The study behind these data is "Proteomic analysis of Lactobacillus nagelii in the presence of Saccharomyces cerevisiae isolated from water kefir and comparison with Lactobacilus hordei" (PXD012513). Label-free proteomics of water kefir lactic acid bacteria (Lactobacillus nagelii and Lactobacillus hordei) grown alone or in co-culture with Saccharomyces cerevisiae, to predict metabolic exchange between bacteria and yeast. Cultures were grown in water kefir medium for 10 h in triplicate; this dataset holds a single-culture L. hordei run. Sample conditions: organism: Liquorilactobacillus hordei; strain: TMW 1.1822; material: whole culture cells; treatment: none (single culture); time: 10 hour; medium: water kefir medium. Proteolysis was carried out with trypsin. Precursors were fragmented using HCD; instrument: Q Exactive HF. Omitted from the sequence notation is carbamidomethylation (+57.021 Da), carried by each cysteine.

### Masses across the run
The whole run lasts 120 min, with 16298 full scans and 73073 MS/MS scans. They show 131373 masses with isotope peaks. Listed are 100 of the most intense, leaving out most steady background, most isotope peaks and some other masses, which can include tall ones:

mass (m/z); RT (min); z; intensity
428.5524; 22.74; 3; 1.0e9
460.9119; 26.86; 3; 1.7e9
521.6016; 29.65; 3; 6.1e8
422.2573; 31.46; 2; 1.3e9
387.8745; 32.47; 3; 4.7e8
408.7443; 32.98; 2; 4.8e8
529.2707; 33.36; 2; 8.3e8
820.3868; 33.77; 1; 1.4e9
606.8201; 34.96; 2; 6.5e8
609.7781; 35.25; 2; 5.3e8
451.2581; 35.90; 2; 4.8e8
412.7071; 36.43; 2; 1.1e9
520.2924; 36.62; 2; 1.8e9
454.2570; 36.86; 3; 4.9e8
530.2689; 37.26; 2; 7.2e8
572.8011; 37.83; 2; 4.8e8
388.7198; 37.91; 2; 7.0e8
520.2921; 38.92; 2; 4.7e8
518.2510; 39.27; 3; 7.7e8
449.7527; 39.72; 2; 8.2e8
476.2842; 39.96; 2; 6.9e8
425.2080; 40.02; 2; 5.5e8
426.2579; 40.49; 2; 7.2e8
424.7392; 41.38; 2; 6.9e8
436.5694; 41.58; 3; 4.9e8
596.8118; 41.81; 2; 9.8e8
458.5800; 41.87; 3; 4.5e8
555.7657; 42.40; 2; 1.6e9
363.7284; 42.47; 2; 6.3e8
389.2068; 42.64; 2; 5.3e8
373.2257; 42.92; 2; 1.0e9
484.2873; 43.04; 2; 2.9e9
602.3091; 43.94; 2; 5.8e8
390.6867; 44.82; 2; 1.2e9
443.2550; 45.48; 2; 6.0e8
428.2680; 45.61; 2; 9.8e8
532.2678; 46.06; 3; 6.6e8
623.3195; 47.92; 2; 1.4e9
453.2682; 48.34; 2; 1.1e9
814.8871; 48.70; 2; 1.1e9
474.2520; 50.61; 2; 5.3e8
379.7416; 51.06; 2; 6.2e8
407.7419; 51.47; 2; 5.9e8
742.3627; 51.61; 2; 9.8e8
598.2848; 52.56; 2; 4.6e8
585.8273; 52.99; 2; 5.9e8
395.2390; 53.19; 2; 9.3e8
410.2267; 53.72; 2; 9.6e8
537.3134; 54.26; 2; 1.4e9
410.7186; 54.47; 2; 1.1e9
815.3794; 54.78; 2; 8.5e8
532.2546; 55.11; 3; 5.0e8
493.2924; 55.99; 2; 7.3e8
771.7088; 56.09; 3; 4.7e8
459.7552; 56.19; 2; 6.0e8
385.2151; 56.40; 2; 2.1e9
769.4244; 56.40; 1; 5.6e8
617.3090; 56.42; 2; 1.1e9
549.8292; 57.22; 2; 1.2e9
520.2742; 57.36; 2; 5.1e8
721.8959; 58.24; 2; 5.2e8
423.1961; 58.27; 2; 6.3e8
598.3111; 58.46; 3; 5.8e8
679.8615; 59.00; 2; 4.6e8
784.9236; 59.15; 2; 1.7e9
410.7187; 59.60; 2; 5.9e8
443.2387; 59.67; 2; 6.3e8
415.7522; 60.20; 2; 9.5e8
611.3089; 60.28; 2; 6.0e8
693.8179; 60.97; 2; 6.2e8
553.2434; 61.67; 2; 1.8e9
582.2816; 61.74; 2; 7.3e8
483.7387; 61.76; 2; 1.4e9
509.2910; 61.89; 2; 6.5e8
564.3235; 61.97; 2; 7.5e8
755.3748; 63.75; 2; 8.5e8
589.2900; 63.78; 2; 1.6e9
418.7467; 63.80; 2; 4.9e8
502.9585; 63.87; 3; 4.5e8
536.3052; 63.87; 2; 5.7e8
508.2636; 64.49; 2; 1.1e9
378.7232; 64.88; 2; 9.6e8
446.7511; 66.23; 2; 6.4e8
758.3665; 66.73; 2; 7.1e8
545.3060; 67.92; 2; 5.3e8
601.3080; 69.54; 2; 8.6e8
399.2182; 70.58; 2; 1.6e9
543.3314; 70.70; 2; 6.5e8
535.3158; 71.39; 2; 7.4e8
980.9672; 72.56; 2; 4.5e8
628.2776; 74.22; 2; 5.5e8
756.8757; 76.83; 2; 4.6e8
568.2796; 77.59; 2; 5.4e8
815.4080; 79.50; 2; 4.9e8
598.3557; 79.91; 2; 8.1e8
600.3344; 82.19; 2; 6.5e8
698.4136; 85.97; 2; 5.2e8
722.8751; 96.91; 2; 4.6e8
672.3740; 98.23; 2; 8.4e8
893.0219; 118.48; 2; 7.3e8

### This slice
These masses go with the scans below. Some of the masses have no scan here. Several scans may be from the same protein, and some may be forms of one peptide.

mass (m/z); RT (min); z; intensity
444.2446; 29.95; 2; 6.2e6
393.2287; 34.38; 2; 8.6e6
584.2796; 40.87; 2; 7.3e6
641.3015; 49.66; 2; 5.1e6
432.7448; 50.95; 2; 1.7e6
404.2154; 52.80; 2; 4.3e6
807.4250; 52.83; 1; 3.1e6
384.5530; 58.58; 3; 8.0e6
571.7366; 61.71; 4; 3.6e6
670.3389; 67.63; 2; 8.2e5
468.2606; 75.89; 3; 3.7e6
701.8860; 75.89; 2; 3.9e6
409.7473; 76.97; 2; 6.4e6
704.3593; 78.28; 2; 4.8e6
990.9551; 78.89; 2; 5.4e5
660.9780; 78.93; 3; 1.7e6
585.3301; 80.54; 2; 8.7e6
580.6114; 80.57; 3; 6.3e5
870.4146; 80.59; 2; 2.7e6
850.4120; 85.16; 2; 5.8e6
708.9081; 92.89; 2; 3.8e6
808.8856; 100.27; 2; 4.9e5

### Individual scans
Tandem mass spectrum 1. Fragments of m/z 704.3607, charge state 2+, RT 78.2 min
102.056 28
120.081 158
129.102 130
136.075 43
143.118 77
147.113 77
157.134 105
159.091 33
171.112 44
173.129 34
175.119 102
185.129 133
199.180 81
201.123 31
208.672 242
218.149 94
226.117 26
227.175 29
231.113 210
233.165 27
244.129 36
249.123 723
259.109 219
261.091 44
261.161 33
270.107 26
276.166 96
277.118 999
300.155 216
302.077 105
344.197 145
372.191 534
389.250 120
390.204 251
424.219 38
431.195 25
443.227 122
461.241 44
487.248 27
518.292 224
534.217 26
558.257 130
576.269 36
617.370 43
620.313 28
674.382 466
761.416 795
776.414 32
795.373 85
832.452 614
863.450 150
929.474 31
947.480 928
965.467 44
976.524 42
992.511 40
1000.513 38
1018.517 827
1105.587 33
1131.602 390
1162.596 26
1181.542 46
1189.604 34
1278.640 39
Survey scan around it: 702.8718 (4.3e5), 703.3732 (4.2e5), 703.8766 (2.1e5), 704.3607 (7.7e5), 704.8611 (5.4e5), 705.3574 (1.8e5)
Ranked matches: {"EFLADASGVELTR": "confident, 99%"}
Protein: Protease HtpX homolog (htpX, A0A3Q8C8U4, Liquorilactobacillus hordei)
What each peak is:
102.056 28 a1
120.081 158 immonium F
129.102 130 unknown
136.075 43 unknown
143.118 77 unknown
147.113 77 unknown
157.134 105 LA-CO internal
159.091 33 unknown
171.112 44 unknown
173.129 34 unknown
175.119 102 y1
185.129 133 LA internal
199.180 81 unknown
201.123 31 unknown
208.672 242 unknown
218.149 94 unknown
226.117 26 SGV-H2O internal
227.175 29 unknown
231.113 210 unknown
233.165 27 FL-CO internal
244.129 36 SGV internal
249.123 723 a2
259.109 219 b2-H2O
261.091 44 unknown
261.161 33 FL internal
270.107 26 unknown
276.166 96 y2
277.118 999 b2
300.155 216 LAD internal
302.077 105 unknown
344.197 145 unknown
372.191 534 b3-H2O
389.250 120 y3
390.204 251 b3
424.219 38 unknown
431.195 25 unknown
443.227 122 b4-H2O
461.241 44 b4
487.248 27 unknown
518.292 224 y4
534.217 26 unknown
558.257 130 b5-H2O
576.269 36 b5
617.370 43 y5
620.313 28 unknown
674.382 466 y6
761.416 795 y7
776.414 32 unknown
795.373 85 unknown
832.452 614 y8
863.450 150 unknown
929.474 31 y9-H2O
947.480 928 y9
965.467 44 unknown
976.524 42 unknown
992.511 40 unknown
1000.513 38 y10-H2O
1018.517 827 y10
1105.587 33 unknown
1131.602 390 y11
1162.596 26 unknown
1181.542 46 unknown
1189.604 34 unknown
1278.640 39 unknown

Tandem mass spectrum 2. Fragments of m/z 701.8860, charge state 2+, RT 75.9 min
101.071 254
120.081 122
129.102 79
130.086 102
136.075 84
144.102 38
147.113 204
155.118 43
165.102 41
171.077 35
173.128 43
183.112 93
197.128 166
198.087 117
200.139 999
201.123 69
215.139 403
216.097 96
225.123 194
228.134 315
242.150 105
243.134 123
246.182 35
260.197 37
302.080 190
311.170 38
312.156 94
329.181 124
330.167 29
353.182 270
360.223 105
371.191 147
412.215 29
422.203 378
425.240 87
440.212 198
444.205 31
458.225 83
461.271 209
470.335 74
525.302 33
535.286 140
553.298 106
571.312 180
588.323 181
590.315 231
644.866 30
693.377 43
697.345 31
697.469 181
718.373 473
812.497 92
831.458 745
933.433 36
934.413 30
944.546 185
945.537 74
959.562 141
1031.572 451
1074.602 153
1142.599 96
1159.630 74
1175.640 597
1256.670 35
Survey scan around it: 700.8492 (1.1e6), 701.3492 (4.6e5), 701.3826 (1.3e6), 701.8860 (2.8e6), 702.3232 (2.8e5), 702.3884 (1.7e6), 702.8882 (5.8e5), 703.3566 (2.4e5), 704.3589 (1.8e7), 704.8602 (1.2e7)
Ranked matches: {"NITDFDARPLLK": "confident, 99%"}
Protein: Nicotinate phosphoribosyltransferase (BSQ49_02685, A0A3Q8C8T5, Liquorilactobacillus hordei)
What each peak is:
101.071 254 unknown
120.081 122 immonium F
129.102 79 y1-H2O
130.086 102 y1-NH3
136.075 84 unknown
144.102 38 unknown
147.113 204 y1
155.118 43 unknown
165.102 41 unknown
171.077 35 unknown
173.128 43 unknown
183.112 93 unknown
197.128 166 unknown
198.087 117 unknown
200.139 999 a2
201.123 69 unknown
215.139 403 unknown
216.097 96 unknown
225.123 194 unknown
228.134 315 b2
242.150 105 unknown
243.134 123 unknown
246.182 35 unknown
260.197 37 y2
302.080 190 unknown
311.170 38 b3-H2O
312.156 94 b3-NH3
329.181 124 b3
330.167 29 ITD internal
353.182 270 unknown
360.223 105 unknown
371.191 147 unknown
412.215 29 unknown
422.203 378 unknown
425.240 87 unknown
440.212 198 unknown
444.205 31 b4
458.225 83 b8-H2O(2+)
461.271 209 unknown
470.335 74 y4
525.302 33 unknown
535.286 140 unknown
553.298 106 unknown
571.312 180 unknown
588.323 181 y10(2+)
590.315 231 unknown
644.866 30 y11(2+)
693.377 43 p-NH3(2+)
697.345 31 unknown
697.469 181 y6
718.373 473 unknown
812.497 92 y7
831.458 745 unknown
933.433 36 b8
934.413 30 unknown
944.546 185 unknown
945.537 74 unknown
959.562 141 y8
1031.572 451 unknown
1074.602 153 y9
1142.599 96 unknown
1159.630 74 unknown
1175.640 597 y10
1256.670 35 b11

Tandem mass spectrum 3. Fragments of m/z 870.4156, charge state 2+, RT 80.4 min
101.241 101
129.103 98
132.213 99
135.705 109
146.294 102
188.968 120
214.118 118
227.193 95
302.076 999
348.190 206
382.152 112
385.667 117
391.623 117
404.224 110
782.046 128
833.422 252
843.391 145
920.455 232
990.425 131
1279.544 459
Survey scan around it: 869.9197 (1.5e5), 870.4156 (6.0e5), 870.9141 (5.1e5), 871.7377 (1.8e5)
Ranked matches: {"VFTIDDESPNAFATGR": "fairly confident, 90%"}
Protein: Protease HtpX homolog (htpX, A0A3Q8C8U4, Liquorilactobacillus hordei)
What each peak is:
101.241 101 unknown
129.103 98 unknown
132.213 99 unknown
135.705 109 unknown
146.294 102 unknown
188.968 120 unknown
214.118 118 unknown
227.193 95 unknown
302.076 999 unknown
348.190 206 b3
382.152 112 unknown
385.667 117 unknown
391.623 117 unknown
404.224 110 y4
782.046 128 unknown
833.422 252 y8
843.391 145 unknown
920.455 232 y9
990.425 131 unknown
1279.544 459 y12

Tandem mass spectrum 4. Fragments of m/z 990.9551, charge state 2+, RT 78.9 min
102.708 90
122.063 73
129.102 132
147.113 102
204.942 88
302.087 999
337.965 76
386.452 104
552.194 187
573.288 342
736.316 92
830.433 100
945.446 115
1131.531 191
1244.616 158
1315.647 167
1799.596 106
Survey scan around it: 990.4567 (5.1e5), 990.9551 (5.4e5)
Ranked matches: {"SEGDYIALWDEKPAEEK as its M+1 isotope": "fairly confident, 90%"}
Protein: Nicotinate phosphoribosyltransferase (BSQ49_02685, A0A3Q8C8T5, Liquorilactobacillus hordei)
What each peak is:
102.708 90 unknown
122.063 73 unknown
129.102 132 y1-H2O
147.113 102 y1
204.942 88 unknown
302.087 999 unknown
337.965 76 unknown
386.452 104 unknown
552.194 187 b5
573.288 342 y5
736.316 92 b7
830.433 100 y7
945.446 115 y8
1131.531 191 y9
1244.616 158 y10
1315.647 167 y11
1799.596 106 unknown

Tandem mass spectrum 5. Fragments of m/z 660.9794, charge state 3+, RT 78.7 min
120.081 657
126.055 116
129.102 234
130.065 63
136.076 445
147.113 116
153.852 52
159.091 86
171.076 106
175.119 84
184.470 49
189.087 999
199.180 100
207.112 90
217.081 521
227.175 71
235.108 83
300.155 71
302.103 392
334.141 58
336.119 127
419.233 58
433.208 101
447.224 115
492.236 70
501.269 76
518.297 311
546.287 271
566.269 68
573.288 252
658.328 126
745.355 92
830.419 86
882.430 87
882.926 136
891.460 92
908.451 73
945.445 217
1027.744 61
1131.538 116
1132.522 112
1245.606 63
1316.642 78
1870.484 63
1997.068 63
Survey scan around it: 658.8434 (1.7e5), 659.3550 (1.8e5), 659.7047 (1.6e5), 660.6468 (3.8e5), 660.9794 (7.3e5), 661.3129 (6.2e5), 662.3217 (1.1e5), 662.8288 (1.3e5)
Ranked matches: {"SEGDYIALWDEKPAEEK as its M+1 isotope": "fairly confident, 90%"}
Protein: Nicotinate phosphoribosyltransferase (BSQ49_02685, A0A3Q8C8T5, Liquorilactobacillus hordei)
What each peak is:
120.081 657 unknown
126.055 116 unknown
129.102 234 y1-H2O
130.065 63 unknown
136.076 445 immonium Y
147.113 116 y1
153.852 52 unknown
159.091 86 immonium W
171.076 106 unknown
175.119 84 unknown
184.470 49 unknown
189.087 999 a2
199.180 100 unknown
207.112 90 unknown
217.081 521 b2
227.175 71 unknown
235.108 83 unknown
300.155 71 unknown
302.103 392 unknown
334.141 58 unknown
336.119 127 GDY internal
419.233 58 unknown
433.208 101 unknown
447.224 115 unknown
492.236 70 unknown
501.269 76 unknown
518.297 311 unknown
546.287 271 unknown
566.269 68 y9(2+)
573.288 252 y5
658.328 126 y11(2+)
745.355 92 unknown
830.419 86 y7
882.430 87 y15(2+)
882.926 136 y15(2+) isotope
891.460 92 unknown
908.451 73 unknown
945.445 217 y8
1027.744 61 unknown
1131.538 116 y9
1132.522 112 unknown
1245.606 63 unknown
1316.642 78 unknown
1870.484 63 unknown
1997.068 63 unknown

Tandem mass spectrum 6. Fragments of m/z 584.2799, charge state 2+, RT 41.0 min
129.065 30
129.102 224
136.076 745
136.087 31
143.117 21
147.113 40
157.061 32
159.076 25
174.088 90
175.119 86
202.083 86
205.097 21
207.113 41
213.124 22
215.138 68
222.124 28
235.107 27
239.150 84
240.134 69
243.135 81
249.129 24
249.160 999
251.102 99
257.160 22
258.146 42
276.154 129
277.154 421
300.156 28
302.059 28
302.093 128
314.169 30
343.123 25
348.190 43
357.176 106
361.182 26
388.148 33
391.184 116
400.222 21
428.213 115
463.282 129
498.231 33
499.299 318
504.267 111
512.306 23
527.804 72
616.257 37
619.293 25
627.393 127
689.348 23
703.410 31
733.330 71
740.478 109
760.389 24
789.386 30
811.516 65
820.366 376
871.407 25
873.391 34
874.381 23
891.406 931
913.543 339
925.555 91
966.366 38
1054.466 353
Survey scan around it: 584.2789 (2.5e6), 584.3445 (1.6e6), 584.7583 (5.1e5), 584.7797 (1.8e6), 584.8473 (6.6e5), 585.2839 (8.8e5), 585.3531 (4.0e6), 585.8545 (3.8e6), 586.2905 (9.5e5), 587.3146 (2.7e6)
Ranked matches: {"IYASNDLDEK": "confident, 99%"}
Protein: Nicotinate phosphoribosyltransferase (BSQ49_02685, A0A3Q8C8T5, Liquorilactobacillus hordei)
What each peak is:
129.065 30 unknown
129.102 224 y1-H2O
136.076 745 immonium Y
136.087 31 unknown
143.117 21 unknown
147.113 40 y1
157.061 32 unknown
159.076 25 AS internal
174.088 90 SN-CO internal
175.119 86 unknown
202.083 86 SN internal
205.097 21 unknown
207.113 41 YA-CO internal
213.124 22 unknown
215.138 68 unknown
222.124 28 unknown
235.107 27 YA internal
239.150 84 unknown
240.134 69 unknown
243.135 81 unknown
249.129 24 unknown
249.160 999 a2
251.102 99 unknown
257.160 22 unknown
258.146 42 y2-H2O
276.154 129 y2
277.154 421 b2
300.156 28 unknown
302.059 28 unknown
302.093 128 unknown
314.169 30 unknown
343.123 25 unknown
348.190 43 b3
357.176 106 unknown
361.182 26 unknown
388.148 33 ASND internal
391.184 116 y3
400.222 21 unknown
428.213 115 unknown
463.282 129 unknown
498.231 33 unknown
499.299 318 unknown
504.267 111 y4
512.306 23 unknown
527.804 72 unknown
616.257 37 unknown
619.293 25 y5
627.393 127 unknown
689.348 23 unknown
703.410 31 unknown
733.330 71 y6
740.478 109 unknown
760.389 24 unknown
789.386 30 unknown
811.516 65 unknown
820.366 376 y7
871.407 25 unknown
873.391 34 y8-H2O
874.381 23 b8-H2O
891.406 931 y8
913.543 339 unknown
925.555 91 unknown
966.366 38 unknown
1054.466 353 y9

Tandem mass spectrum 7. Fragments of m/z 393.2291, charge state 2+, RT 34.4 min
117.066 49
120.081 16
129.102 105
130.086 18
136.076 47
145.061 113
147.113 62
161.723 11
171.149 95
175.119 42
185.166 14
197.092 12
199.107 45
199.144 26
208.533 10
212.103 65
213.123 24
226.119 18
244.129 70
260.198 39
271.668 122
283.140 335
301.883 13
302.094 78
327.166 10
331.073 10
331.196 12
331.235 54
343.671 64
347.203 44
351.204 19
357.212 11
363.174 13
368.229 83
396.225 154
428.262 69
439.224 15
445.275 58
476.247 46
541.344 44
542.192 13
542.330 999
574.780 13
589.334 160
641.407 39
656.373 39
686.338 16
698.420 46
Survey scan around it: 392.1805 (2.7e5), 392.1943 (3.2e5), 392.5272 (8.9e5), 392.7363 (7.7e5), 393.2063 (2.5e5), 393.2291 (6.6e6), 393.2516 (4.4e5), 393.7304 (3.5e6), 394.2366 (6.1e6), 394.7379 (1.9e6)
Ranked matches: {"SGVPNAIK": "confident, 99%"}
Protein: Nicotinate phosphoribosyltransferase (BSQ49_02685, A0A3Q8C8T5, Liquorilactobacillus hordei)
What each peak is:
117.066 49 a2
120.081 16 unknown
129.102 105 y1-H2O
130.086 18 y1-NH3
136.076 47 unknown
145.061 113 b2
147.113 62 y1
161.723 11 unknown
171.149 95 unknown
175.119 42 unknown
185.166 14 unknown
197.092 12 unknown
199.107 45 unknown
199.144 26 unknown
208.533 10 unknown
212.103 65 PN internal
213.123 24 unknown
226.119 18 b3-H2O
244.129 70 b3
260.198 39 y2
271.668 122 y5(2+)
283.140 335 PNA internal
301.883 13 unknown
302.094 78 unknown
327.166 10 unknown
331.073 10 unknown
331.196 12 unknown
331.235 54 y3
343.671 64 unknown
347.203 44 unknown
351.204 19 unknown
357.212 11 unknown
363.174 13 unknown
368.229 83 unknown
396.225 154 PNAI internal
428.262 69 unknown
439.224 15 unknown
445.275 58 y4
476.247 46 unknown
541.344 44 unknown
542.192 13 unknown
542.330 999 y5
574.780 13 unknown
589.334 160 unknown
641.407 39 unknown
656.373 39 unknown
686.338 16 unknown
698.420 46 y7

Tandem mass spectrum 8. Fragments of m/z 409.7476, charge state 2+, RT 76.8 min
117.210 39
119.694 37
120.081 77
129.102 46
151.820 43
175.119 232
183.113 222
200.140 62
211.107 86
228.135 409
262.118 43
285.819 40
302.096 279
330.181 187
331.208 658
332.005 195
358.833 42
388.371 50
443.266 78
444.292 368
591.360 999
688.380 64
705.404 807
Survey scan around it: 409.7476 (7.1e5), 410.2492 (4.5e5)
Ranked matches: {"INFLGVR": "confident, 99%"}
Protein: Nicotinate phosphoribosyltransferase (BSQ49_02685, A0A3Q8C8T5, Liquorilactobacillus hordei)
What each peak is:
117.210 39 unknown
119.694 37 unknown
120.081 77 immonium F
129.102 46 unknown
151.820 43 unknown
175.119 232 y1
183.113 222 unknown
200.140 62 a2
211.107 86 b2-NH3
228.135 409 b2
262.118 43 NF internal
285.819 40 unknown
302.096 279 unknown
330.181 187 unknown
331.208 658 y3
332.005 195 unknown
358.833 42 unknown
388.371 50 unknown
443.266 78 unknown
444.292 368 y4
591.360 999 y5
688.380 64 y6-NH3
705.404 807 y6

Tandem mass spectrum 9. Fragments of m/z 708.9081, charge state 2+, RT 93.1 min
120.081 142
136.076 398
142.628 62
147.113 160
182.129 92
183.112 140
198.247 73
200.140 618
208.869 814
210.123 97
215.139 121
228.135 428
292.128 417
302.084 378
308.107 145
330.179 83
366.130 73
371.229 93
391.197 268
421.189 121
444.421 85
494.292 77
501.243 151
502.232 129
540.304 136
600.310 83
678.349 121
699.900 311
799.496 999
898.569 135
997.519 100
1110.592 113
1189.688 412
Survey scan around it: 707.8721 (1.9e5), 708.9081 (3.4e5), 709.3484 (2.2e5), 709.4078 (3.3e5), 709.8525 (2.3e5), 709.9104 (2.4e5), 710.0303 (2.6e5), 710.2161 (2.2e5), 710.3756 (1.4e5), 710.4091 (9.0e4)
Ranked matches: {"QVYQVPSLIEIK": "fairly confident, 90%"}
Protein: Nicotinate phosphoribosyltransferase (BSQ49_02685, A0A3Q8C8T5, Liquorilactobacillus hordei)
What each peak is:
120.081 142 unknown
136.076 398 immonium Y
142.628 62 unknown
147.113 160 y1
182.129 92 unknown
183.112 140 unknown
198.247 73 unknown
200.140 618 a2
208.869 814 unknown
210.123 97 b2-H2O
215.139 121 unknown
228.135 428 b2
292.128 417 YQ internal
302.084 378 unknown
308.107 145 unknown
330.179 83 unknown
366.130 73 unknown
371.229 93 y3-H2O
391.197 268 b3
421.189 121 unknown
444.421 85 unknown
494.292 77 unknown
501.243 151 b4-H2O
502.232 129 b4-NH3
540.304 136 PSLIE internal
600.310 83 unknown
678.349 121 unknown
699.900 311 p-H2O(2+)
799.496 999 y7
898.569 135 y8
997.519 100 unknown
1110.592 113 unknown
1189.688 412 y10

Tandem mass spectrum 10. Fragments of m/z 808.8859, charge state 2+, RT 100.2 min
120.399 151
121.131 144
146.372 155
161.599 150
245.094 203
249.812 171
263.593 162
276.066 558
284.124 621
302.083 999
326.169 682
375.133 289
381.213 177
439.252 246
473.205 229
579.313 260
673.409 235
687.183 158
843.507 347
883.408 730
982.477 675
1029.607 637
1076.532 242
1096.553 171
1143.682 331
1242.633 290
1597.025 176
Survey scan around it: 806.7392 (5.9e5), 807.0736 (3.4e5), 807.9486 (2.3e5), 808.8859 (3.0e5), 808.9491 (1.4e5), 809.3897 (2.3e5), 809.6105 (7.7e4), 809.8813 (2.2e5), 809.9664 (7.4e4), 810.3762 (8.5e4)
Ranked matches: {"DCVFLVDTYDTLR": "fairly confident, 90%"}
Protein: Nicotinate phosphoribosyltransferase (BSQ49_02685, A0A3Q8C8T5, Liquorilactobacillus hordei)
What each peak is:
120.399 151 unknown
121.131 144 unknown
146.372 155 unknown
161.599 150 unknown
245.094 203 unknown
249.812 171 unknown
263.593 162 unknown
276.066 558 b2
284.124 621 unknown
302.083 999 unknown
326.169 682 unknown
375.133 289 b3
381.213 177 unknown
439.252 246 unknown
473.205 229 unknown
579.313 260 unknown
673.409 235 unknown
687.183 158 unknown
843.507 347 unknown
883.408 730 y7
982.477 675 y8
1029.607 637 unknown
1076.532 242 unknown
1096.553 171 unknown
1143.682 331 unknown
1242.633 290 y10
1597.025 176 unknown

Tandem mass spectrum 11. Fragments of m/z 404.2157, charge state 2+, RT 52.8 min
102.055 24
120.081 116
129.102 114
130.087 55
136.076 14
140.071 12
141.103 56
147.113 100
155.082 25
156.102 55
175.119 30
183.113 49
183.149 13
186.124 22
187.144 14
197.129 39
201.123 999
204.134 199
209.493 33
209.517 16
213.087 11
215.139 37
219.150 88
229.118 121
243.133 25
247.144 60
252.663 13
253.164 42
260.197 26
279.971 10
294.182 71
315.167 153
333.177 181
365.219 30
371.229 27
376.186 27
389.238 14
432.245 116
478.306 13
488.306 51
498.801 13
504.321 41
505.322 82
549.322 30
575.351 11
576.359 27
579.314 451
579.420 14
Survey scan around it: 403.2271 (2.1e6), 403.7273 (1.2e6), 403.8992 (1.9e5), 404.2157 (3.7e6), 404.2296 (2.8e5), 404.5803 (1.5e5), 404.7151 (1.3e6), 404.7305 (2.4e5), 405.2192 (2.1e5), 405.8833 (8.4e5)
Ranked matches: {"DIFVEGK": "confident, 99%"}
Protein: Nicotinate phosphoribosyltransferase (BSQ49_02685, A0A3Q8C8T5, Liquorilactobacillus hordei)
What each peak is:
102.055 24 immonium E
120.081 116 immonium F
129.102 114 y1-H2O
130.087 55 y1-NH3
136.076 14 unknown
140.071 12 unknown
141.103 56 unknown
147.113 100 y1
155.082 25 unknown
156.102 55 unknown
175.119 30 unknown
183.113 49 unknown
183.149 13 unknown
186.124 22 y2-H2O
187.144 14 unknown
197.129 39 unknown
201.123 999 a2
204.134 199 y2
209.493 33 unknown
209.517 16 unknown
213.087 11 unknown
215.139 37 unknown
219.150 88 FV-CO internal
229.118 121 b2
243.133 25 unknown
247.144 60 FV internal
252.663 13 unknown
253.164 42 unknown
260.197 26 unknown
279.971 10 unknown
294.182 71 unknown
315.167 153 y3-H2O
333.177 181 y3
365.219 30 unknown
371.229 27 unknown
376.186 27 b3
389.238 14 unknown
432.245 116 y4
478.306 13 unknown
488.306 51 unknown
498.801 13 unknown
504.321 41 unknown
505.322 82 unknown
549.322 30 unknown
575.351 11 unknown
576.359 27 unknown
579.314 451 y5
579.420 14 unknown

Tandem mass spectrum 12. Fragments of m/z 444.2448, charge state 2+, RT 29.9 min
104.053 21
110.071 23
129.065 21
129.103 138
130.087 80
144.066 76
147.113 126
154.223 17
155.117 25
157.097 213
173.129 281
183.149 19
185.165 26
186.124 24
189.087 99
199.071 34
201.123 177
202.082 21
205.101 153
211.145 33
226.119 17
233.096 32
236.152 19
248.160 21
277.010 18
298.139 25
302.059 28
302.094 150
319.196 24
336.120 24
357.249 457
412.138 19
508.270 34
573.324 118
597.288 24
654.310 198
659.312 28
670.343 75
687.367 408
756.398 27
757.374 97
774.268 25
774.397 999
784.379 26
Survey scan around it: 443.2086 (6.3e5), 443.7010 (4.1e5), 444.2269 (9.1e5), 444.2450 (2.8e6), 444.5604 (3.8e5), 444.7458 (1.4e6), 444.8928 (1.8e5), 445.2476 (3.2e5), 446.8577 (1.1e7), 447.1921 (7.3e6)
Ranked matches: {"ISNSEPLK": "confident, 99%"}
Protein: Protease HtpX homolog (htpX, A0A3Q8C8U4, Liquorilactobacillus hordei)
What each peak is:
104.053 21 unknown
110.071 23 unknown
129.065 21 unknown
129.103 138 y1-H2O
130.087 80 y1-NH3
144.066 76 unknown
147.113 126 y1
154.223 17 unknown
155.117 25 unknown
157.097 213 unknown
173.129 281 a2
183.149 19 PL-CO internal
185.165 26 unknown
186.124 24 unknown
189.087 99 unknown
199.071 34 unknown
201.123 177 b2
202.082 21 SN internal
205.101 153 unknown
211.145 33 PL internal
226.119 17 unknown
233.096 32 unknown
236.152 19 unknown
248.160 21 unknown
277.010 18 unknown
298.139 25 b3-NH3
302.059 28 unknown
302.094 150 unknown
319.196 24 unknown
336.120 24 unknown
357.249 457 y3
412.138 19 unknown
508.270 34 unknown
573.324 118 y5
597.288 24 unknown
654.310 198 unknown
659.312 28 unknown
670.343 75 y6-NH3
687.367 408 y6
756.398 27 unknown
757.374 97 y7-NH3
774.268 25 unknown
774.397 999 y7
784.379 26 unknown

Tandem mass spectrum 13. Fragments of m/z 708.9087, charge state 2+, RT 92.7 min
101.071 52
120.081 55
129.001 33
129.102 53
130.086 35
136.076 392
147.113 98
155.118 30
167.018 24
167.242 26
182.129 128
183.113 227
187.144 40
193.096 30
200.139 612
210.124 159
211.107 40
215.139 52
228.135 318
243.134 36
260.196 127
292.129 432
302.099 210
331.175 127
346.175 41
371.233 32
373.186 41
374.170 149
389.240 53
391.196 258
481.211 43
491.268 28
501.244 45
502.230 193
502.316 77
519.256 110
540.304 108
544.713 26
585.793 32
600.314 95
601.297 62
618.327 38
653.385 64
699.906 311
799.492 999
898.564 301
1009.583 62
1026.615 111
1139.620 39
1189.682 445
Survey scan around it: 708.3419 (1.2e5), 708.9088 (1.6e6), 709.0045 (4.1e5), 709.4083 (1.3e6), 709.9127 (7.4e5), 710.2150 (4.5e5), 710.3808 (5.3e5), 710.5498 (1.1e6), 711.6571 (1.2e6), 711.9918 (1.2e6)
Same precursor as scan 9 and at about the same time. Recurring here: that scan's b2, b3, y1, y7, y8 and y10.
Ranked matches: {"QVYQVPSLIEIK": "confident, 99%"}
Protein: Nicotinate phosphoribosyltransferase (BSQ49_02685, A0A3Q8C8T5, Liquorilactobacillus hordei)
What each peak is:
101.071 52 a1
120.081 55 unknown
129.001 33 unknown
129.102 53 y1-H2O
130.086 35 y1-NH3
136.076 392 immonium Y
147.113 98 y1
155.118 30 unknown
167.018 24 unknown
167.242 26 unknown
182.129 128 unknown
183.113 227 unknown
187.144 40 unknown
193.096 30 unknown
200.139 612 a2
210.124 159 b2-H2O
211.107 40 b2-NH3
215.139 52 IE-CO internal
228.135 318 b2
243.134 36 IE internal
260.196 127 y2
292.129 432 YQ internal
302.099 210 unknown
331.175 127 unknown
346.175 41 unknown
371.233 32 y3-H2O
373.186 41 b3-H2O
374.170 149 b3-NH3
389.240 53 y3
391.196 258 b3
481.211 43 unknown
491.268 28 unknown
501.244 45 b4-H2O
502.230 193 b4-NH3
502.316 77 y4
519.256 110 b4
540.304 108 PSLIE internal
544.713 26 unknown
585.793 32 unknown
600.314 95 b5-H2O
601.297 62 b5-NH3
618.327 38 b5
653.385 64 PSLIEI internal
699.906 311 p-H2O(2+)
799.492 999 y7
898.564 301 y8
1009.583 62 y9-NH3
1026.615 111 y9
1139.620 39 b10-H2O
1189.682 445 y10

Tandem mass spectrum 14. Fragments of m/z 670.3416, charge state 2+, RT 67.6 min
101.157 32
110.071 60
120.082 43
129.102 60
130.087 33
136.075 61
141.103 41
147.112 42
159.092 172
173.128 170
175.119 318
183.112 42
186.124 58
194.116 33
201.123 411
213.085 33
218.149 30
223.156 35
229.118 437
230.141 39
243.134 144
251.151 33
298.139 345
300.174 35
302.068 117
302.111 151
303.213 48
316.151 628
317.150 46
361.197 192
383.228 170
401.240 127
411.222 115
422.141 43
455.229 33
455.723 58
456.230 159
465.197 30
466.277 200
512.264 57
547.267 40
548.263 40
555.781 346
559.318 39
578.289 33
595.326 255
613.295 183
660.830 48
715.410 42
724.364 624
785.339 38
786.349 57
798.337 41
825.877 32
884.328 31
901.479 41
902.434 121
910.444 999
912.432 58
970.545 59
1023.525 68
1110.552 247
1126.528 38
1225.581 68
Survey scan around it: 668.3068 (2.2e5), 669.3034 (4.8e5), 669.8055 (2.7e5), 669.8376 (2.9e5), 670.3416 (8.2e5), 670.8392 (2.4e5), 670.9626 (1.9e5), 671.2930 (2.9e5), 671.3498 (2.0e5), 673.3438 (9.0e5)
Ranked matches: {"LDSLWEEYKR as its M+1 isotope": "confident, 99%"}
Protein: Nicotinate phosphoribosyltransferase (BSQ49_02685, A0A3Q8C8T5, Liquorilactobacillus hordei)
What each peak is:
101.157 32 unknown
110.071 60 unknown
120.082 43 unknown
129.102 60 unknown
130.087 33 unknown
136.075 61 immonium Y
141.103 41 unknown
147.112 42 unknown
159.092 172 immonium W
173.128 170 unknown
175.119 318 y1
183.112 42 unknown
186.124 58 unknown
194.116 33 unknown
201.123 411 a2
213.085 33 unknown
218.149 30 unknown
223.156 35 unknown
229.118 437 b2
230.141 39 unknown
243.134 144 unknown
251.151 33 unknown
298.139 345 b3-H2O
300.174 35 unknown
302.068 117 unknown
302.111 151 unknown
303.213 48 y2
316.151 628 b3
317.150 46 unknown
361.197 192 unknown
383.228 170 unknown
401.240 127 unknown
411.222 115 b4-H2O
422.141 43 unknown
455.229 33 unknown
455.723 58 y6(2+)
456.230 159 unknown
465.197 30 unknown
466.277 200 y3
512.264 57 y7(2+)
547.267 40 y8-NH3(2+)
548.263 40 unknown
555.781 346 y8(2+)
559.318 39 unknown
578.289 33 y4-NH3
595.326 255 y4
613.295 183 y9(2+)
660.830 48 p-H2O(2+)
715.410 42 unknown
724.364 624 y5
785.339 38 unknown
786.349 57 unknown
798.337 41 unknown
825.877 32 unknown
884.328 31 unknown
901.479 41 unknown
902.434 121 unknown
910.444 999 y6
912.432 58 unknown
970.545 59 unknown
1023.525 68 y7
1110.552 247 y8
1126.528 38 unknown
1225.581 68 y9

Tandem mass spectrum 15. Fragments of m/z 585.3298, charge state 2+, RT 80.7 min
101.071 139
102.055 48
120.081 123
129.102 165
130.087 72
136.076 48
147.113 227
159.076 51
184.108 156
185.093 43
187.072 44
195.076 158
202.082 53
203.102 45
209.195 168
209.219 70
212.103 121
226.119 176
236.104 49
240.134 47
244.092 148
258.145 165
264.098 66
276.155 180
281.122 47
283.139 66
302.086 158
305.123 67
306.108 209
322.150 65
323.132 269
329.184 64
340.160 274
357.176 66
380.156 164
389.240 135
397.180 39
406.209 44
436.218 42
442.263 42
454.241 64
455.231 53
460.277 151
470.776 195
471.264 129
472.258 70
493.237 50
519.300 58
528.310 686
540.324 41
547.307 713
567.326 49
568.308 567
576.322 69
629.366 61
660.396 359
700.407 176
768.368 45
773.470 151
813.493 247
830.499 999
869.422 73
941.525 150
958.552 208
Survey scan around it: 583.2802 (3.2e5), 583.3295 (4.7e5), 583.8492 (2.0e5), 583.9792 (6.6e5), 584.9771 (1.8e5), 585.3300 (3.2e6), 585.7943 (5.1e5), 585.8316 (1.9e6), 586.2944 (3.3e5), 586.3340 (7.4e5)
Ranked matches: {"NPQGLISALEK": "confident, 99%"}
Protein: Protease HtpX homolog (htpX, A0A3Q8C8U4, Liquorilactobacillus hordei)
What each peak is:
101.071 139 immonium Q
102.055 48 immonium E
120.081 123 unknown
129.102 165 y1-H2O
130.087 72 y1-NH3
136.076 48 unknown
147.113 227 y1
159.076 51 SA internal
184.108 156 a2
185.093 43 unknown
187.072 44 unknown
195.076 158 b2-NH3
202.082 53 unknown
203.102 45 unknown
209.195 168 unknown
209.219 70 unknown
212.103 121 b2
226.119 176 PQ internal
236.104 49 unknown
240.134 47 unknown
244.092 148 unknown
258.145 165 y2-H2O
264.098 66 unknown
276.155 180 y2
281.122 47 unknown
283.139 66 PQG internal
302.086 158 unknown
305.123 67 unknown
306.108 209 unknown
322.150 65 b3-H2O
323.132 269 b3-NH3
329.184 64 unknown
340.160 274 b3
357.176 66 unknown
380.156 164 b4-NH3
389.240 135 y3
397.180 39 b4
406.209 44 unknown
436.218 42 unknown
442.263 42 y4-H2O
454.241 64 unknown
455.231 53 unknown
460.277 151 y4
470.776 195 y9-H2O(2+)
471.264 129 y9-NH3(2+)
472.258 70 unknown
493.237 50 b5-NH3
519.300 58 y10-H2O(2+)
528.310 686 y10(2+)
540.324 41 unknown
547.307 713 y5
567.326 49 unknown
568.308 567 unknown
576.322 69 p-H2O(2+)
629.366 61 unknown
660.396 359 y6
700.407 176 unknown
768.368 45 unknown
773.470 151 y7
813.493 247 unknown
830.499 999 y8
869.422 73 unknown
941.525 150 y9-NH3
958.552 208 y9

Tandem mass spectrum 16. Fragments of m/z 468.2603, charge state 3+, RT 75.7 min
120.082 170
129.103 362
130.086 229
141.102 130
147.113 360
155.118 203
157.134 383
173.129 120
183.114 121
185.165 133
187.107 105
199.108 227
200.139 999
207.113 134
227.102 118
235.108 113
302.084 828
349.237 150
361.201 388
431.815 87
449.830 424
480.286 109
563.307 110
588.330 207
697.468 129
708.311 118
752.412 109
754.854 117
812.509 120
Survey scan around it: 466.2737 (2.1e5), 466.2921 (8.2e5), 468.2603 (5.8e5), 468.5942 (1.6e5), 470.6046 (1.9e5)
Same neutral mass as scan 2, at another charge and at about the same time. Recurring here: scan 2's y1, y6, y7 and y10(2+).
Ranked matches: {"NITDFDARPLLK": "fairly confident, 90%"}
Protein: Nicotinate phosphoribosyltransferase (BSQ49_02685, A0A3Q8C8T5, Liquorilactobacillus hordei)
What each peak is:
120.082 170 immonium F
129.103 362 y1-H2O
130.086 229 y1-NH3
141.102 130 unknown
147.113 360 y1
155.118 203 unknown
157.134 383 unknown
173.129 120 unknown
183.114 121 unknown
185.165 133 unknown
187.107 105 unknown
199.108 227 unknown
200.139 999 a2
207.113 134 unknown
227.102 118 unknown
235.108 113 unknown
302.084 828 unknown
349.237 150 y6(2+)
361.201 388 unknown
431.815 87 unknown
449.830 424 unknown
480.286 109 y8(2+)
563.307 110 unknown
588.330 207 y10(2+)
697.468 129 y6
708.311 118 unknown
752.412 109 unknown
754.854 117 unknown
812.509 120 y7

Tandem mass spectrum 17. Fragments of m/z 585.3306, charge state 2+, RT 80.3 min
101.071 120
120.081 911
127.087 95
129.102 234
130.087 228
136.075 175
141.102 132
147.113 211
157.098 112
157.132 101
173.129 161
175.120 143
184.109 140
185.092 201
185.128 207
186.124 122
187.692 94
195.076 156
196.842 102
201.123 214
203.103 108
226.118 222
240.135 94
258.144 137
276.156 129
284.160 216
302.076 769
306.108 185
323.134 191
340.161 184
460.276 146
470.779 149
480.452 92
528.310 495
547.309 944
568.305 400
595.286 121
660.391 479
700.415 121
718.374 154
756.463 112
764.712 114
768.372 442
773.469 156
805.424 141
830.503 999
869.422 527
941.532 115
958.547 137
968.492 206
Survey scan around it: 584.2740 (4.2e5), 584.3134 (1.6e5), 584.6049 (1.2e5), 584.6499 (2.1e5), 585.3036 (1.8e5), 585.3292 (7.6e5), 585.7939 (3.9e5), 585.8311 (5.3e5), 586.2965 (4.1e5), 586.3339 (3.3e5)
The same precursor as scan 15 and at about the same time. The peaks in common include that scan's y2, y4, y5, y6, y7, y8, y9 and y10(2+).
Ranked matches: {"NPQGLISALEK": "confident, 99%"}
Protein: Protease HtpX homolog (htpX, A0A3Q8C8U4, Liquorilactobacillus hordei)
What each peak is:
101.071 120 immonium Q
120.081 911 unknown
127.087 95 unknown
129.102 234 y1-H2O
130.087 228 y1-NH3
136.075 175 unknown
141.102 132 unknown
147.113 211 y1
157.098 112 unknown
157.132 101 AL-CO internal
173.129 161 IS-CO internal
175.120 143 unknown
184.109 140 a2
185.092 201 unknown
185.128 207 AL internal
186.124 122 unknown
187.692 94 unknown
195.076 156 b2-NH3
196.842 102 unknown
201.123 214 IS internal
203.103 108 unknown
226.118 222 PQ internal
240.135 94 unknown
258.144 137 y2-H2O
276.156 129 y2
284.160 216 unknown
302.076 769 unknown
306.108 185 unknown
323.134 191 b3-NH3
340.161 184 b3
460.276 146 y4
470.779 149 y9-H2O(2+)
480.452 92 unknown
528.310 495 y10(2+)
547.309 944 y5
568.305 400 unknown
595.286 121 unknown
660.391 479 y6
700.415 121 unknown
718.374 154 unknown
756.463 112 y7-NH3
764.712 114 unknown
768.372 442 unknown
773.469 156 y7
805.424 141 unknown
830.503 999 y8
869.422 527 unknown
941.532 115 y9-NH3
958.547 137 y9
968.492 206 unknown

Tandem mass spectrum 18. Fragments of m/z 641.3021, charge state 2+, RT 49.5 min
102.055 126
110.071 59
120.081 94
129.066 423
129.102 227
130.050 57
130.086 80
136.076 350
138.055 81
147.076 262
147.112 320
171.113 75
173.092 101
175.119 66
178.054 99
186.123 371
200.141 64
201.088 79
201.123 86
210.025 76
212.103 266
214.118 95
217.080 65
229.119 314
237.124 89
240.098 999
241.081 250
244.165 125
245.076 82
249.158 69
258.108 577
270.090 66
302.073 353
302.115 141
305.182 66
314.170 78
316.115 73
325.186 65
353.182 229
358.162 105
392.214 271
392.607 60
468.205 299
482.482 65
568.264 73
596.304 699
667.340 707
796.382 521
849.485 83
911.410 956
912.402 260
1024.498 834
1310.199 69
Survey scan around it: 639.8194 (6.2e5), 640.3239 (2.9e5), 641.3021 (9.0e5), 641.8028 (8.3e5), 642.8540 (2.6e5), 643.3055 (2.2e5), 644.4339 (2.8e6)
Ranked matches: {"EQLDEAGFSSAK": "confident, 99%"}
Protein: Nicotinate phosphoribosyltransferase (BSQ49_02685, A0A3Q8C8T5, Liquorilactobacillus hordei)
What each peak is:
102.055 126 a1
110.071 59 unknown
120.081 94 immonium F
129.066 423 AG internal
129.102 227 y1-H2O
130.050 57 unknown
130.086 80 y1-NH3
136.076 350 unknown
138.055 81 unknown
147.076 262 unknown
147.112 320 y1
171.113 75 unknown
173.092 101 EA-CO internal
175.119 66 unknown
178.054 99 unknown
186.123 371 unknown
200.141 64 y2-H2O
201.088 79 EA internal
201.123 86 y2-NH3
210.025 76 unknown
212.103 266 unknown
214.118 95 unknown
217.080 65 DE-CO internal
229.119 314 LD internal
237.124 89 unknown
240.098 999 b2-H2O
241.081 250 b2-NH3
244.165 125 unknown
245.076 82 DE internal
249.158 69 unknown
258.108 577 b2
270.090 66 unknown
302.073 353 unknown
302.115 141 unknown
305.182 66 y3
314.170 78 unknown
316.115 73 DEA internal
325.186 65 unknown
353.182 229 b3-H2O
358.162 105 LDE internal
392.214 271 y4
392.607 60 unknown
468.205 299 b4-H2O
482.482 65 unknown
568.264 73 y11-NH3(2+)
596.304 699 y6
667.340 707 y7
796.382 521 y8
849.485 83 unknown
911.410 956 y9
912.402 260 unknown
1024.498 834 y10
1310.199 69 unknown

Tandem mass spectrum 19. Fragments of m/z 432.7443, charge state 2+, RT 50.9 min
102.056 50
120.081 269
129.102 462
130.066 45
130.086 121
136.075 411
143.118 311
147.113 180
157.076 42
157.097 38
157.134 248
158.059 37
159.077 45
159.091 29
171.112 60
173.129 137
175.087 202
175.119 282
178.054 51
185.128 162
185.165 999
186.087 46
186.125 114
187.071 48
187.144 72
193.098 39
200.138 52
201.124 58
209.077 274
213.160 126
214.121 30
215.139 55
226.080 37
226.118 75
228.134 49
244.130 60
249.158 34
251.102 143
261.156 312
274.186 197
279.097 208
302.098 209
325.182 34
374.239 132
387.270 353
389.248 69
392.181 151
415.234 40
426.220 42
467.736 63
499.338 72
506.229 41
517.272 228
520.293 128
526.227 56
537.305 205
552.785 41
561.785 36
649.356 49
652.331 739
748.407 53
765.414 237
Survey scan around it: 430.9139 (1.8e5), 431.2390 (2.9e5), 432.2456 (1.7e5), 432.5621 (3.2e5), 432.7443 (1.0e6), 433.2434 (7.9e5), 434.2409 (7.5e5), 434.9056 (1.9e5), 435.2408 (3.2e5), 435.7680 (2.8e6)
Ranked matches: {"VIDYLNK": "confident, 99%"}
Protein: Nicotinate phosphoribosyltransferase (BSQ49_02685, A0A3Q8C8T5, Liquorilactobacillus hordei)
What each peak is:
102.056 50 unknown
120.081 269 unknown
129.102 462 y1-H2O
130.066 45 unknown
130.086 121 y1-NH3
136.075 411 immonium Y
143.118 311 unknown
147.113 180 y1
157.076 42 unknown
157.097 38 unknown
157.134 248 unknown
158.059 37 unknown
159.077 45 unknown
159.091 29 unknown
171.112 60 unknown
173.129 137 unknown
175.087 202 unknown
175.119 282 unknown
178.054 51 unknown
185.128 162 unknown
185.165 999 a2
186.087 46 unknown
186.125 114 unknown
187.071 48 unknown
187.144 72 unknown
193.098 39 unknown
200.138 52 unknown
201.124 58 unknown
209.077 274 unknown
213.160 126 b2
214.121 30 unknown
215.139 55 unknown
226.080 37 unknown
226.118 75 unknown
228.134 49 unknown
244.130 60 y2-NH3
249.158 34 unknown
251.102 143 unknown
261.156 312 y2
274.186 197 unknown
279.097 208 unknown
302.098 209 unknown
325.182 34 unknown
374.239 132 y3
387.270 353 unknown
389.248 69 unknown
392.181 151 IDY internal
415.234 40 unknown
426.220 42 unknown
467.736 63 unknown
499.338 72 unknown
506.229 41 unknown
517.272 228 unknown
520.293 128 unknown
526.227 56 unknown
537.305 205 y4
552.785 41 unknown
561.785 36 unknown
649.356 49 unknown
652.331 739 y5
748.407 53 unknown
765.414 237 y6

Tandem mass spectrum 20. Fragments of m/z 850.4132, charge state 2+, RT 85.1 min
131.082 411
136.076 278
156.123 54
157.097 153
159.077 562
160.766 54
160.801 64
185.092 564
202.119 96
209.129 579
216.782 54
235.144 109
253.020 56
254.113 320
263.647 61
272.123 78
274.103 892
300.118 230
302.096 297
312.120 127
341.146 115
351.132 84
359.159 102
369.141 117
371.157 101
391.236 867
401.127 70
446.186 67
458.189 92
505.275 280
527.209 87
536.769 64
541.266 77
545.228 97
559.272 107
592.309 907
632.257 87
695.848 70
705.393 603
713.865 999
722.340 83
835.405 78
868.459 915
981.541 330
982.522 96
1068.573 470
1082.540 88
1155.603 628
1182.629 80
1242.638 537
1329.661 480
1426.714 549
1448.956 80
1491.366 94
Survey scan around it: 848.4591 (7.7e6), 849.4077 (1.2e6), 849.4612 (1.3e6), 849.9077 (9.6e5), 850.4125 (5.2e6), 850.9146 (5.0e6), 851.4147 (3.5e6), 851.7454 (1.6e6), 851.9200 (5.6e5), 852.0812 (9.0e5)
Ranked matches: {"SADPSSSSLYISNPFK": "confident, 99%"}
Protein: Protease HtpX homolog (htpX, A0A3Q8C8U4, Liquorilactobacillus hordei)
What each peak is:
131.082 411 a2
136.076 278 immonium Y
156.123 54 unknown
157.097 153 PS-CO internal
159.077 562 b2
160.766 54 unknown
160.801 64 unknown
185.092 564 PS internal
202.119 96 unknown
209.129 579 unknown
216.782 54 unknown
235.144 109 unknown
253.020 56 unknown
254.113 320 PSS-H2O internal
263.647 61 unknown
272.123 78 PSS internal
274.103 892 b3
300.118 230 DPS internal
302.096 297 unknown
312.120 127 unknown
341.146 115 unknown
351.132 84 unknown
359.159 102 PSSS internal
369.141 117 unknown
371.157 101 b4
391.236 867 y3
401.127 70 unknown
446.186 67 PSSSS internal
458.189 92 b5
505.275 280 y4
527.209 87 b6-H2O
536.769 64 unknown
541.266 77 unknown
545.228 97 b6
559.272 107 PSSSSL internal
592.309 907 y5
632.257 87 b7
695.848 70 unknown
705.393 603 y6
713.865 999 y13(2+)
722.340 83 unknown
835.405 78 unknown
868.459 915 y7
981.541 330 y8
982.522 96 unknown
1068.573 470 y9
1082.540 88 unknown
1155.603 628 y10
1182.629 80 unknown
1242.638 537 y11
1329.661 480 y12
1426.714 549 y13
1448.956 80 unknown
1491.366 94 unknown

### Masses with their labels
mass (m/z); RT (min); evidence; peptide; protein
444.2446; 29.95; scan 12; ISNSEPLK; htpX
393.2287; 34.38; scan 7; SGVPNAIK; Nicotinate phosphoribosyltransferase (A0A3Q8C8T5)
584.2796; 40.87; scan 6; IYASNDLDEK; Nicotinate phosphoribosyltransferase (A0A3Q8C8T5)
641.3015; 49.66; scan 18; EQLDEAGFSSAK; Nicotinate phosphoribosyltransferase (A0A3Q8C8T5)
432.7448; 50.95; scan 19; VIDYLNK; Nicotinate phosphoribosyltransferase (A0A3Q8C8T5)
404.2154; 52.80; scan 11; DIFVEGK; Nicotinate phosphoribosyltransferase (A0A3Q8C8T5)
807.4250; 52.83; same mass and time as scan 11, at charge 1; DIFVEGK; Nicotinate phosphoribosyltransferase (A0A3Q8C8T5)
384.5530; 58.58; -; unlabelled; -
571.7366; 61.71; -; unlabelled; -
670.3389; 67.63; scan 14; LDSLWEEYKR as its M+1 isotope; Nicotinate phosphoribosyltransferase (A0A3Q8C8T5)
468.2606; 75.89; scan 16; NITDFDARPLLK; Nicotinate phosphoribosyltransferase (A0A3Q8C8T5)
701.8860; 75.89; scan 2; NITDFDARPLLK; Nicotinate phosphoribosyltransferase (A0A3Q8C8T5)
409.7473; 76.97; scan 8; INFLGVR; Nicotinate phosphoribosyltransferase (A0A3Q8C8T5)
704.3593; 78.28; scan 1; EFLADASGVELTR; htpX
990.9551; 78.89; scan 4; SEGDYIALWDEKPAEEK as its M+1 isotope; Nicotinate phosphoribosyltransferase (A0A3Q8C8T5)
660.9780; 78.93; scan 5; SEGDYIALWDEKPAEEK as its M+1 isotope; Nicotinate phosphoribosyltransferase (A0A3Q8C8T5)
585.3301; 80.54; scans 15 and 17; NPQGLISALEK; htpX
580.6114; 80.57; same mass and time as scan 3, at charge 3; VFTIDDESPNAFATGR; htpX
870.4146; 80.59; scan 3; VFTIDDESPNAFATGR; htpX
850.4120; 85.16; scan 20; SADPSSSSLYISNPFK; htpX
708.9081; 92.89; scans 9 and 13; QVYQVPSLIEIK; Nicotinate phosphoribosyltransferase (A0A3Q8C8T5)
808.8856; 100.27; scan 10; DCVFLVDTYDTLR; Nicotinate phosphoribosyltransferase (A0A3Q8C8T5)

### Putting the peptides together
- Scans 1, 3, 12, 15, 17 and 20: 5 peptides of Protease HtpX homolog (htpX, A0A3Q8C8U4, Liquorilactobacillus hordei). These scans cover residues 101-116 and 223-270 of its 294 residues.
- Scans 2, 4, 5, 6, 7, 8, 9, 10, 11, 13, 14, 16, 18 and 19: 11 peptides of Nicotinate phosphoribosyltransferase (BSQ49_02685, A0A3Q8C8T5, Liquorilactobacillus hordei). These scans cover residues 59-65, 227-247, 256-262, 277-298, 376-392, 407-437 and 444-453 of its 487 residues.